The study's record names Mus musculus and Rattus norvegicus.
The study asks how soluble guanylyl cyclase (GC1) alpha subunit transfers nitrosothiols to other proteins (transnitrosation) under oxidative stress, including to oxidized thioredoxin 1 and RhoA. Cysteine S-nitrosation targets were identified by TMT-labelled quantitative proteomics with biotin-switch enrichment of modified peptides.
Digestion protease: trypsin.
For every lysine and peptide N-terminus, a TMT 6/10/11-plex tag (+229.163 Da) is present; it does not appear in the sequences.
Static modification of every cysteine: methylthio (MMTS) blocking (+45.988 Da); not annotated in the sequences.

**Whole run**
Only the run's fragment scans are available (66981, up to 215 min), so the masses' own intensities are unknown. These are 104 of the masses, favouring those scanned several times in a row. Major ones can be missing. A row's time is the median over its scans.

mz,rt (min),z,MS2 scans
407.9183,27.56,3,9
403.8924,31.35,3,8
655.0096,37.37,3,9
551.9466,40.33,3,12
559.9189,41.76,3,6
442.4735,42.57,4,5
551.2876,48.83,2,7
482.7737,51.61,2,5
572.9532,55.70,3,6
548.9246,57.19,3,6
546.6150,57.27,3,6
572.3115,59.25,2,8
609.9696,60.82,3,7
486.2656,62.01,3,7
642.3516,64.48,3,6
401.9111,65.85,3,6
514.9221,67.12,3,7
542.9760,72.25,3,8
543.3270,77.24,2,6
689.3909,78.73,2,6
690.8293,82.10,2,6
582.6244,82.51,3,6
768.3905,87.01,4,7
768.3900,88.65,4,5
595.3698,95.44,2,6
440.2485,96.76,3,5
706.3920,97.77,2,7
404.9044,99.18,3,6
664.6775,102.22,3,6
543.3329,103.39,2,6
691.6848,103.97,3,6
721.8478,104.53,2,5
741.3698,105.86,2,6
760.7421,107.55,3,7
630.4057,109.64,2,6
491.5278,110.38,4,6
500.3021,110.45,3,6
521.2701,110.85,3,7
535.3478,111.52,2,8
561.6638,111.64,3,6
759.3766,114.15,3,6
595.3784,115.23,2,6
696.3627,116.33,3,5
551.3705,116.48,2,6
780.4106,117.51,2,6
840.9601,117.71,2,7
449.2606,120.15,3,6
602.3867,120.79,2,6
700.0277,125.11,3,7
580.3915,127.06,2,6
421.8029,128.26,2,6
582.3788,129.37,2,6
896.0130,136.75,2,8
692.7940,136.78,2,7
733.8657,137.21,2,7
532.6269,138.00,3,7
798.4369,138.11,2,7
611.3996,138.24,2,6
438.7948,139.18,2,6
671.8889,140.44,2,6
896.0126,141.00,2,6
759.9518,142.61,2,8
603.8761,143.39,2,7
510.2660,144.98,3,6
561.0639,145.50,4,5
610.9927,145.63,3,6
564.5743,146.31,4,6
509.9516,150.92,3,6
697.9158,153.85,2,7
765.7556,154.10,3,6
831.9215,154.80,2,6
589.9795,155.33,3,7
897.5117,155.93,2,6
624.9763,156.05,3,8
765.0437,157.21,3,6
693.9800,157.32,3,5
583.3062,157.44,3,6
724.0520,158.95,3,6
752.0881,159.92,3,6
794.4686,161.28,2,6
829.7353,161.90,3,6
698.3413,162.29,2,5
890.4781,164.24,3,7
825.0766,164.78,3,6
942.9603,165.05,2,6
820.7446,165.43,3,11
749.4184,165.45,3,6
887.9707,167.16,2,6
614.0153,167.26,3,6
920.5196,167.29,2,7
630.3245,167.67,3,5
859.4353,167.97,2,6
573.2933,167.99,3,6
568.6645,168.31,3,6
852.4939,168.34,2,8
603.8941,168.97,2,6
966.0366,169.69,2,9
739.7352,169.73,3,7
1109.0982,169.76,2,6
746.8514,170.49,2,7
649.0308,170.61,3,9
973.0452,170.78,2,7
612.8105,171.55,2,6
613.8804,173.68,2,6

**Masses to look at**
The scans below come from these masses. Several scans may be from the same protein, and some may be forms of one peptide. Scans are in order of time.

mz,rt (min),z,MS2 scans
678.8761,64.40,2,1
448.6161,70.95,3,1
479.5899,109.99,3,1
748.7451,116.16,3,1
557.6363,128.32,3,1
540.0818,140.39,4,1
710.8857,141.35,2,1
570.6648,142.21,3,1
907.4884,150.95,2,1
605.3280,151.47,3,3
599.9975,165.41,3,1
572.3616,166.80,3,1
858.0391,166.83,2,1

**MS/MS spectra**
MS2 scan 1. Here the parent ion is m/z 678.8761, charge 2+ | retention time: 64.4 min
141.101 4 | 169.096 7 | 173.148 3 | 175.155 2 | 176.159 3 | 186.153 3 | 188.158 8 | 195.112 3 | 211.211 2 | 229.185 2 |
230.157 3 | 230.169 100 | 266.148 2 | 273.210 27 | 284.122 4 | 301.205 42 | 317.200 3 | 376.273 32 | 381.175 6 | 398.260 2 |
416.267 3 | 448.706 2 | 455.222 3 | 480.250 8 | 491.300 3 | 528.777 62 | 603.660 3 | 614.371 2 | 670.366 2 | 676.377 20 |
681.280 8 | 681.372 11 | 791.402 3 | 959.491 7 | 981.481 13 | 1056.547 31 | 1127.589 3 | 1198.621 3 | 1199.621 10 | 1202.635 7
Likeliest peptide: APPADGQDK
Conf.: 99%
Fragment matches: internal PA-CO (141.101) | internal PA (169.096) | internal PP (195.112) | intact tag (230.169) | internal PPA (266.148) | a1 (273.210) | internal PAD (284.122) | b1 (301.205) | y1 (376.273) | internal PPAD (381.175) | b2 (398.260) | y7++ (480.250) | y2 (491.300) | y8++ (528.777) | prec-NH3++ (670.366) | y4 (676.377) | b5 (681.372) | y5 (791.402) | y7 (959.491) | b8 (981.481) | y8 (1056.547)

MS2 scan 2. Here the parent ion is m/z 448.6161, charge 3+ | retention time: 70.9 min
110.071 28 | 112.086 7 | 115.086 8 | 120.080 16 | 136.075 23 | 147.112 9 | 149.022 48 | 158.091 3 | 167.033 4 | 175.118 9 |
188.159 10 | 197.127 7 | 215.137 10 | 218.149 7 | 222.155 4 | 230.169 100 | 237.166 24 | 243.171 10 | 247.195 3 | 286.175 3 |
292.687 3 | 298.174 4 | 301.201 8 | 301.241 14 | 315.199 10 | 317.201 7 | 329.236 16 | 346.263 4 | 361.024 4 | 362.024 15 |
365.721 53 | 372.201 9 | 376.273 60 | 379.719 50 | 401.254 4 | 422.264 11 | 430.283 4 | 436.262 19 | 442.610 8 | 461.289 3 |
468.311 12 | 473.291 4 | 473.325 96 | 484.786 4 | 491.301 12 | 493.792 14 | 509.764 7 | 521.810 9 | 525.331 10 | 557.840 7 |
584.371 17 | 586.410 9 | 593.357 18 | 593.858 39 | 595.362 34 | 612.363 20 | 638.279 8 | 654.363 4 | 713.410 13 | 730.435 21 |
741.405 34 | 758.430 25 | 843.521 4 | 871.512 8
Likeliest peptide: VRGSEIPK
Conf.: 99%
Fragment matches: imm. R-NH3 (112.086) | intact tag (230.169) | y2++ (237.166) | b2++ (243.171) | a1 (301.241) | b4++ (315.199) | b1 (329.236) | y1 (376.273) | b5++ (379.719) | b6++ (436.262) | prec-H2O+++ (442.610) | b2-NH3 (468.311) | y2 (473.325) | b7++ (484.786) | b3-NH3 (525.331) | y3 (586.410) | b4-NH3 (612.363) | a5 (730.435) | b5-NH3 (741.405) | b5 (758.430) | a6 (843.521) | b6 (871.512)

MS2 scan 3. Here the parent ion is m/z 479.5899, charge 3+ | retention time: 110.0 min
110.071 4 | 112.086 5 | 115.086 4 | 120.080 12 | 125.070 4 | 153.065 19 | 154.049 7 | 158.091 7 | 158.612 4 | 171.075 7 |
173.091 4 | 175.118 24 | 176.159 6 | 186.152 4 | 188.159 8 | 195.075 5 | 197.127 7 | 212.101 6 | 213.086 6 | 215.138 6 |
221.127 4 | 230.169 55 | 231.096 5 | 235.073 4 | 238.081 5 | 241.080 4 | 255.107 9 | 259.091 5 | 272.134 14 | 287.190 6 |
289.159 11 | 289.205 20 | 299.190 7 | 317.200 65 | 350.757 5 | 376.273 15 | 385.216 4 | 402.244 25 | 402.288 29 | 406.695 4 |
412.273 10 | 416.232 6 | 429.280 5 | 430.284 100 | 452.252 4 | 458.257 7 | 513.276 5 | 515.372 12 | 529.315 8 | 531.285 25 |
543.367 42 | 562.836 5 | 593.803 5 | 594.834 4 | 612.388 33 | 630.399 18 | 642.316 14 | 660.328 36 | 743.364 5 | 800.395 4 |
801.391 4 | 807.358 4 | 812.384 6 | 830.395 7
Likeliest peptide: SLISM[Oxidation]EEINR
Conf.: 99%
Fragment matches: imm. R-NH3 (112.086) | y1-NH3 (158.091) | y1 (175.118) | intact tag (230.169) | internal EE-CO (231.096) | internal SM[Oxidation] (235.073) | internal EE-H2O (241.080) | internal EE (259.091) | y2-NH3 (272.134) | y2 (289.159) | a1 (289.205) | b1 (317.200) | y3-NH3 (385.216) | y3 (402.244) | a2 (402.288) | b2-H2O (412.273) | b2 (430.284) | prec-CH4SO+++ (458.257) | y4-H2O (513.276) | a3 (515.372) | y4 (531.285) | b3 (543.367) | b4-H2O (612.388) | b4 (630.399) | y5-H2O (642.316) | y5 (660.328) | y6-CH4SO (743.364) | y6 (807.358) | y7-CH4SO (830.395)

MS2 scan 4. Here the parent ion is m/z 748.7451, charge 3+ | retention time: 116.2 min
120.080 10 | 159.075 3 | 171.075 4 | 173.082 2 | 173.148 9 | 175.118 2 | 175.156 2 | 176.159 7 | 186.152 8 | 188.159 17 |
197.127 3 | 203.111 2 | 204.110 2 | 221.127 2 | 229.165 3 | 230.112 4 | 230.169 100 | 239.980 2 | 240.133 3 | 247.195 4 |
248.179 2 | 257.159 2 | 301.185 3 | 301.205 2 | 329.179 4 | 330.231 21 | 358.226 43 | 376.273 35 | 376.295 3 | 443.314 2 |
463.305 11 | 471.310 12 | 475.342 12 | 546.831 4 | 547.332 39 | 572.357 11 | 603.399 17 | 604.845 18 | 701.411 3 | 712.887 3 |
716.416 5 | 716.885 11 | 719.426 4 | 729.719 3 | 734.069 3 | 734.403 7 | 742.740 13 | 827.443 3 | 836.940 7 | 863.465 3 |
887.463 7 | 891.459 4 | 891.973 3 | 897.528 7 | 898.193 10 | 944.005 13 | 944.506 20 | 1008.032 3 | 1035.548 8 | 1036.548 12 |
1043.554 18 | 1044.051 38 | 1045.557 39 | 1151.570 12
Likeliest peptide: QLTFTTDDSGKESK
Conf.: 99%
Fragment matches: imm. F (120.080) | intact tag (230.169) | a1 (330.231) | b1 (358.226) | y1 (376.273) | a2 (443.314) | y2 (463.305) | b2 (471.310) | y6++ (547.332) | b3 (572.357) | y7++ (604.845) | b4-H2O (701.411) | y9++ (712.887) | b4 (719.426) | prec-H2O+++ (742.740) | y11++ (836.940) | y12++ (887.463) | b12++ (891.459) | y13++ (944.005) | y13++ iso1 (944.506) | b7 (1036.548) | b8 (1151.570)

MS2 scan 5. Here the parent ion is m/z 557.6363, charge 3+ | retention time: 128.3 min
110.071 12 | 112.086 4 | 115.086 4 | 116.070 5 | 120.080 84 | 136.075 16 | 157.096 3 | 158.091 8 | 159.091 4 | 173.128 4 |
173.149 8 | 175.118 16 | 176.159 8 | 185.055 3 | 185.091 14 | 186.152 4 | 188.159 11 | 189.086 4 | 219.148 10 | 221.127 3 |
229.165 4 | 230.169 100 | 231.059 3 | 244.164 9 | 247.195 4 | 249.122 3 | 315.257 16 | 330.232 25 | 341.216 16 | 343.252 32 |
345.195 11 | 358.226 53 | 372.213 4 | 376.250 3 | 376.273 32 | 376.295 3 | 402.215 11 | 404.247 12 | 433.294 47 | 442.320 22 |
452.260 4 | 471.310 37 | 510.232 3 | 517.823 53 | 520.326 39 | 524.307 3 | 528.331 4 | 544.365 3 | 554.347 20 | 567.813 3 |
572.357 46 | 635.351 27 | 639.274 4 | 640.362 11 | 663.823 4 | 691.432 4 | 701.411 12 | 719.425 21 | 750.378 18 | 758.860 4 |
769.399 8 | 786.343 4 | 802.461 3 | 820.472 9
Against scan 4, the neutral mass is about 573.33 Da lighter. The peaks in common include that scan's b1, b2, b3, b4 and y1.
Likeliest peptide: QLTFTTDDSGK
Conf.: 99%
Fragment matches: imm. F (120.080) | internal TF-CO (221.127) | intact tag (230.169) | internal DD (231.059) | internal TF (249.122) | a1 (330.232) | b1 (358.226) | y1 (376.273) | y2 (433.294) | b2 (471.310) | y3 (520.326) | a3 (544.365) | b3-H2O (554.347) | b3 (572.357) | y4 (635.351) | a4 (691.432) | b4-H2O (701.411) | b4 (719.425) | y5 (750.378) | b5-H2O (802.461) | b5 (820.472)

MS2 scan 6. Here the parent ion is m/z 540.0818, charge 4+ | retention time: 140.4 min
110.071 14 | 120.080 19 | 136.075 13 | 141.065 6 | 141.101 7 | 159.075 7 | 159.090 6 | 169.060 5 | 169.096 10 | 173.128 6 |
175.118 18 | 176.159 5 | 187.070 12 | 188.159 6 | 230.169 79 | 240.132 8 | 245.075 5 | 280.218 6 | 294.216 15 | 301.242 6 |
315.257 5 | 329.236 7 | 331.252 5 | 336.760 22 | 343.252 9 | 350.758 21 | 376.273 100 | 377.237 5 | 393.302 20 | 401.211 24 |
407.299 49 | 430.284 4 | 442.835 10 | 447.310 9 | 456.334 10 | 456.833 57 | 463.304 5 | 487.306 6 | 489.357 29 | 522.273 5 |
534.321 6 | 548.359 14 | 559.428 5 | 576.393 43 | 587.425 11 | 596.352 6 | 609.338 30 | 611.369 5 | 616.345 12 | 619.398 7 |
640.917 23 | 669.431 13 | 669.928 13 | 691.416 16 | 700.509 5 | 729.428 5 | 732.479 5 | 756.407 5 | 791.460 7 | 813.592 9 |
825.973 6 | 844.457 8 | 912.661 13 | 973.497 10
Likeliest peptide: KLLVPAAEGEDSLK
Conf.: 99%
Fragment matches: internal PA-CO (141.101) | internal EG-CO (159.075) | internal EG-H2O (169.060) | internal PA (169.096) | internal EG (187.070) | intact tag (230.169) | internal PAA (240.132) | internal ED (245.075) | b1++ (294.216) | b2++ (350.758) | y1 (376.273) | b3++ (407.299) | b4++ (456.833) | y2 (489.357) | a1 (559.428) | y3 (576.393) | b1 (587.425) | b8++ (640.917) | b9++ (669.431) | b9++ iso1 (669.928) | y4 (691.416) | b2 (700.509) | b11++ (791.460) | b3 (813.592) | b12-H2O++ (825.973) | b4 (912.661)

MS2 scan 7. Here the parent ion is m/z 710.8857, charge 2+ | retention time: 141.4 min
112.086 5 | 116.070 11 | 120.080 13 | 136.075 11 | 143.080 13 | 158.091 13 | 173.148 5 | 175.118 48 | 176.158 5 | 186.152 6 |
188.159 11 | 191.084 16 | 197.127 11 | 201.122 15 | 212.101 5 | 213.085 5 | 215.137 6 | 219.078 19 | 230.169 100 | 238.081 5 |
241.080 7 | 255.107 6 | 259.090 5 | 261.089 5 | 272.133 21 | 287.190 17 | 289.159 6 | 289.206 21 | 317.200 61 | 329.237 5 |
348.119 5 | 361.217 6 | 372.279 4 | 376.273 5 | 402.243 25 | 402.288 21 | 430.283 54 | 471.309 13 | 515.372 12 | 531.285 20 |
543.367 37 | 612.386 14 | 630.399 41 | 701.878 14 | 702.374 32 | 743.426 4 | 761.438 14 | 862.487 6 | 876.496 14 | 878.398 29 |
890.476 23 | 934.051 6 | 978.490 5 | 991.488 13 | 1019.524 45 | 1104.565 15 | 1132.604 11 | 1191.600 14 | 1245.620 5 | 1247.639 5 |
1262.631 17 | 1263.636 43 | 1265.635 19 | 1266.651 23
Against scan 3, this peptide measures about 15.99 Da lighter. Shared peaks include scan 3's b1, b2, b3, b4, y1, y2, y3 and y4.
Likeliest peptide: SLISMEEINR
Conf.: 99%
Fragment matches: imm. R-NH3 (112.086) | y1-NH3 (158.091) | y1 (175.118) | internal SM-CO (191.084) | internal IS (201.122) | internal SM (219.078) | intact tag (230.169) | internal EE-H2O (241.080) | internal EE (259.090) | internal ME (261.089) | y2-NH3 (272.133) | y2 (289.159) | a1 (289.206) | b1 (317.200) | internal SME (348.119) | y3 (402.243) | a2 (402.288) | b2 (430.283) | a3 (515.372) | y4 (531.285) | b3 (543.367) | b4-H2O (612.386) | b4 (630.399) | prec-H2O++ (701.878) | prec-NH3++ (702.374) | b5-H2O (743.426) | b5 (761.438) | a6 (862.487) | y7 (878.398) | b6 (890.476) | y8 (991.488) | b7 (1019.524) | y9 (1104.565) | b8 (1132.604)

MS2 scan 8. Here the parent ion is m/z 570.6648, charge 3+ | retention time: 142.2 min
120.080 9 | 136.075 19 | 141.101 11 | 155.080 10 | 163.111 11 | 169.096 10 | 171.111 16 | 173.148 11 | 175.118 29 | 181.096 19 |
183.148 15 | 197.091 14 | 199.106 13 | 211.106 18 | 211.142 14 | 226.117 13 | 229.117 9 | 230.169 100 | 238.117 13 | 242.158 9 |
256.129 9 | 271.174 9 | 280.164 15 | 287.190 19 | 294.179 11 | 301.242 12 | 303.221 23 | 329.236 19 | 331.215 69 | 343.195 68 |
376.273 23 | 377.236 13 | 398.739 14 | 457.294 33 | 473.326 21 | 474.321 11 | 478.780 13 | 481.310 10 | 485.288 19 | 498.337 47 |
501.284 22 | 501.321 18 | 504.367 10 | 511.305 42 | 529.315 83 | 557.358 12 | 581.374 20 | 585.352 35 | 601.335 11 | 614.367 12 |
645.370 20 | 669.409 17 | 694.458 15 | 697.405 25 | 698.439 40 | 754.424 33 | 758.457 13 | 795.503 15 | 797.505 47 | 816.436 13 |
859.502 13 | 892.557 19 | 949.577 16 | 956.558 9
Likeliest peptide: TPTPAGPTIM[Oxidation]PLIR
Conf.: 99%
Fragment matches: y1 (175.118) | internal PAG (226.117) | intact tag (230.169) | internal GPT-H2O (238.117) | internal GPT (256.129) | y2-NH3 (271.174) | a1 (303.221) | b1 (331.215) | y8++ (478.780) | y4-NH3 (481.310) | y4 (498.337) | a3 (501.321) | b3-H2O (511.305) | b3 (529.315) | y5-CH4SO (581.374) | y5 (645.370) | a5 (669.409) | y6-CH4SO (694.458) | b5 (697.405) | b6 (754.424) | y6 (758.457) | y7-CH4SO (795.503) | y7 (859.502) | y8-CH4SO (892.557) | y9-CH4SO (949.577) | y8 (956.558)

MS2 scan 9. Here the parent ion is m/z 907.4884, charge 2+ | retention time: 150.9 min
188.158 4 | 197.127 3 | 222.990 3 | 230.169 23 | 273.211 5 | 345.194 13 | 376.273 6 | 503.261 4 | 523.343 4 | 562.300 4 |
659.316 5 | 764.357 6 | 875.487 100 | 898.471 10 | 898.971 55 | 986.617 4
Likeliest peptide: DASSSSPVM[Oxidation]LAFK
Conf.: 90%
Fragment matches: internal PV (197.127) | intact tag (230.169) | b1 (345.194) | y1 (376.273) | b3 (503.261) | y2 (523.343) | b5-H2O (659.316) | b6 (764.357) | prec-CH4SO++ (875.487) | prec-NH3++ (898.971) | y7-CH4SO (986.617)

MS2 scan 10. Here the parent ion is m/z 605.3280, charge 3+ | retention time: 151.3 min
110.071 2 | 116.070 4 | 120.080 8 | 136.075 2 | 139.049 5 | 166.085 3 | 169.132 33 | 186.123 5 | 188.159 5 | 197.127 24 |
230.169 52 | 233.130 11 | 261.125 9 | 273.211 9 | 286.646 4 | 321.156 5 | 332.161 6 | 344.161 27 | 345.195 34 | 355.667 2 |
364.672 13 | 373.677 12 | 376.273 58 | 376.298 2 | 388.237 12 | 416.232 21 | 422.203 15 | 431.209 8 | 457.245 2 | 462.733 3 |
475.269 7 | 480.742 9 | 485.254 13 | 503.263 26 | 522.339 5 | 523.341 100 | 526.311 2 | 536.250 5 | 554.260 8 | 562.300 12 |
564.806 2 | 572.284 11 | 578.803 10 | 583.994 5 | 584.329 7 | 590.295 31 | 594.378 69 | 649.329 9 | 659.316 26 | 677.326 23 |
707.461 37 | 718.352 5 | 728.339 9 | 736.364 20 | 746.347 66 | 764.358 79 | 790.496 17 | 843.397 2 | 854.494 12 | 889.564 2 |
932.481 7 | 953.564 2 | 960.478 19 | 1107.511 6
Same neutral mass as scan 9, in a different charge state and at about the same time. Shared peaks include scan 9's b1, b3, b6, y1 and y2.
Likeliest peptide: DASSSSPVM[Oxidation]LAFK
Conf.: 99%
Fragment matches: imm. F (120.080) | internal PV-CO (169.132) | internal PV (197.127) | intact tag (230.169) | internal M[Oxidation]L-CO (233.130) | internal M[Oxidation]L (261.125) | internal M[Oxidation]LA (332.161) | internal PVM[Oxidation] (344.161) | b1 (345.195) | y1 (376.273) | a2 (388.237) | b2 (416.232) | internal PVM[Oxidation]L (457.245) | a3 (475.269) | b3-H2O (485.254) | b3 (503.263) | y2 (523.341) | a4 (562.300) | b4-H2O (572.284) | prec-CH4SO+++ (583.994) | prec-CH4SO+++ iso1 (584.329) | b4 (590.295) | y3 (594.378) | a5 (649.329) | b5-H2O (659.316) | b5 (677.326) | y4 (707.461) | a6 (736.364) | b6-H2O (746.347) | b6 (764.358) | y5-CH4SO (790.496) | b7-H2O (843.397) | y5 (854.494) | y6-CH4SO (889.564) | a8 (932.481) | y6 (953.564) | b8 (960.478) | b9 (1107.511)

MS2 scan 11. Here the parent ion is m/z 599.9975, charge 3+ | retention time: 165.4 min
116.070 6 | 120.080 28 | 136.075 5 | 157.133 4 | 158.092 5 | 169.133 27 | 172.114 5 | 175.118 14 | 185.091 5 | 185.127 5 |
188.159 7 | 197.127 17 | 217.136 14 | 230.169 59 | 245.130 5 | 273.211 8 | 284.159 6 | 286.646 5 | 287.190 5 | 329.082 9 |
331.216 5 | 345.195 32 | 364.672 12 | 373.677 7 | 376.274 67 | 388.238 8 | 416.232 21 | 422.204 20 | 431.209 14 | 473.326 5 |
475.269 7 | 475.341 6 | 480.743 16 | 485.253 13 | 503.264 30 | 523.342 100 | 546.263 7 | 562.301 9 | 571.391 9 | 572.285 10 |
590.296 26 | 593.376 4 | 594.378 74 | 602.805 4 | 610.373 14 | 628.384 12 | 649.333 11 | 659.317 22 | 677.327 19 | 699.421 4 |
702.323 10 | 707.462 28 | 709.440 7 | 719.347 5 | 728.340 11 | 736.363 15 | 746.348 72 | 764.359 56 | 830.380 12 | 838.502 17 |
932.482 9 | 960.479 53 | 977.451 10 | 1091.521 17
Compared with scan 10, the neutral mass is about 15.99 Da lighter. Shared peaks include that scan's b4, b5, b6, b8, y1, y2, y3 and y4. Shifted by that mass: scan 10's b9 to 1091.521, y5 to 838.502.
Likeliest peptide: DASSSSPVMLAFK
Conf.: 99%
Fragment matches: imm. F (120.080) | internal LA-CO (157.133) | internal PV-CO (169.133) | internal SP (185.091) | internal LA (185.127) | internal PV (197.127) | internal ML-CO (217.136) | intact tag (230.169) | internal ML (245.130) | internal SPV (284.159) | b1 (345.195) | y1 (376.274) | a2 (388.238) | b2 (416.232) | a3 (475.269) | b3-H2O (485.253) | b3 (503.264) | y2 (523.342) | a4 (562.301) | b4-H2O (572.285) | b4 (590.296) | y3 (594.378) | a5 (649.333) | b5-H2O (659.317) | b5 (677.327) | y4 (707.462) | a6 (736.363) | b6-H2O (746.348) | b6 (764.359) | y5 (838.502) | a8 (932.482) | b8 (960.479) | b9 (1091.521)

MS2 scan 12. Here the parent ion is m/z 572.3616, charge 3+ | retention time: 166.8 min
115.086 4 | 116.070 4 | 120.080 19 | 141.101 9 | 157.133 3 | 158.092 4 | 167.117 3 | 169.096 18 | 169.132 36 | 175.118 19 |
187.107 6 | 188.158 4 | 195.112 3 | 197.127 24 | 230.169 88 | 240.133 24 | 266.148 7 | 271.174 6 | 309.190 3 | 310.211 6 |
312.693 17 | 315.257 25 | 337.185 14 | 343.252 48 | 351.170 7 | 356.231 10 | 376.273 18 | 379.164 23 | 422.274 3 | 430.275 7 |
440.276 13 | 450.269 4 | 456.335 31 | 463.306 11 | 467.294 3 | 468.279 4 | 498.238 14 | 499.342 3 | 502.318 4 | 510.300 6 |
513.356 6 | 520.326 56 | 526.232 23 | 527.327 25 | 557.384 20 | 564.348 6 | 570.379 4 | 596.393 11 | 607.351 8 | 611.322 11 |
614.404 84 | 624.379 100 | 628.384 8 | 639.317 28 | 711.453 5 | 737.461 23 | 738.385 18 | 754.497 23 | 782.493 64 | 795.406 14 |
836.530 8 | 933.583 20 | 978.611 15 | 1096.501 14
Likeliest peptide: IITGPAPVLPPAALR
Conf.: 99%
Fragment matches: internal PA-CO (141.101) | y1-NH3 (158.092) | internal PP-CO (167.117) | internal PA (169.096) | internal PV-CO (169.132) | y1 (175.118) | internal PP (195.112) | internal PV (197.127) | intact tag (230.169) | internal PAA (240.133) | internal PAP (266.148) | y2-NH3 (271.174) | internal PVL (310.211) | y6++ (312.693) | a1 (315.257) | internal PPAA (337.185) | b1 (343.252) | y4 (430.275) | internal PPAAL (450.269) | b2 (456.335) | y9++ (467.294) | y5-NH3 (510.300) | y5 (527.327) | b3 (557.384) | b4-H2O (596.393) | y6-NH3 (607.351) | b4 (614.404) | y6 (624.379) | b5 (711.453) | y7 (737.461) | a6 (754.497) | b6 (782.493) | y8 (836.530) | y9 (933.583) | b8 (978.611)

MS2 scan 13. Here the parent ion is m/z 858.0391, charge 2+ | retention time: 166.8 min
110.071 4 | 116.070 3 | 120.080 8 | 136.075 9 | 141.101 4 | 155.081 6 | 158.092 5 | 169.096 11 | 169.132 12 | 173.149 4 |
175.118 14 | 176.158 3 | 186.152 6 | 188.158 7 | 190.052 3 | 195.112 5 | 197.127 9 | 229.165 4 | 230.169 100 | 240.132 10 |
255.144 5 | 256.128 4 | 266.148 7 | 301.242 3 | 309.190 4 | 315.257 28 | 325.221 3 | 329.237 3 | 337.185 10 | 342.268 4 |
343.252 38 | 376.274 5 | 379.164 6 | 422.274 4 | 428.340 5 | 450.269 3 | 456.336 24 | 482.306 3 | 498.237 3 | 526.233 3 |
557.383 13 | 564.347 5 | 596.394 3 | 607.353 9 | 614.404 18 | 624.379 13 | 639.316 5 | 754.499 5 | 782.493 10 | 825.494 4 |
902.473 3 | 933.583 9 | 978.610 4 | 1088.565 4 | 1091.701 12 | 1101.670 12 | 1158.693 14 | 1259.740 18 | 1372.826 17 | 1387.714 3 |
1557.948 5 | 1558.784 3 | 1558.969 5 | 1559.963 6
The same neutral mass as scan 12, at another charge and at about the same time. The peaks in common include scan 12's b2, b3, b4, b6, b8, y1, y6 and y9.
Likeliest peptide: IITGPAPVLPPAALR
Conf.: 99%
Fragment matches: internal PA-CO (141.101) | internal GP (155.081) | y1-NH3 (158.092) | internal PA (169.096) | internal PV-CO (169.132) | y1 (175.118) | internal PP (195.112) | internal PV (197.127) | intact tag (230.169) | internal PAA (240.132) | internal TGP (256.128) | internal PAP (266.148) | a1 (315.257) | internal PPAA (337.185) | b1 (343.252) | a2 (428.340) | internal PPAAL (450.269) | b2 (456.336) | b3 (557.383) | b4-H2O (596.394) | y6-NH3 (607.353) | b4 (614.404) | y6 (624.379) | a6 (754.499) | b6 (782.493) | y9 (933.583) | b8 (978.610) | b9 (1091.701) | y11 (1101.670) | y12 (1158.693) | y13 (1259.740) | y14 (1372.826)

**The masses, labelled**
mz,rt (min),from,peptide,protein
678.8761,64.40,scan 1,APPADGQDK,Tsnax
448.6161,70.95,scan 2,VRGSEIPK,Tsnax
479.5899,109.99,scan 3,SLISM[Oxidation]EEINR,Tsnax
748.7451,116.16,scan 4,QLTFTTDDSGKESK,Tsnax
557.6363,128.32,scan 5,QLTFTTDDSGK,Tsnax
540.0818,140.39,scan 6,KLLVPAAEGEDSLK,Qki
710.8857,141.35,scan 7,SLISMEEINR,Tsnax
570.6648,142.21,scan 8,TPTPAGPTIM[Oxidation]PLIR,Qki
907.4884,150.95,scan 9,DASSSSPVM[Oxidation]LAFK,Tsnax
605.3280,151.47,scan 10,DASSSSPVM[Oxidation]LAFK,Tsnax
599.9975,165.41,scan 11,DASSSSPVMLAFK,Tsnax
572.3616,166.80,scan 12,IITGPAPVLPPAALR,Qki
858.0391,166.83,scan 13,IITGPAPVLPPAALR,Qki

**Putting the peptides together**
- Scans 1, 2, 3, 4, 5, 7, 9, 10 and 11: 6 peptides of Translin-associated protein X (Tsnax, Q9JHB5, Rattus norvegicus). These scans cover residues 28-40, 141-173 and 262-269 of its 290 residues.
- Scans 6, 8, 12 and 13: 3 peptides of KH domain-containing RNA-binding protein QKI (Qki, Q91XU1, Rattus norvegicus). These scans cover residues 177-190 and 228-256 of its 341 residues.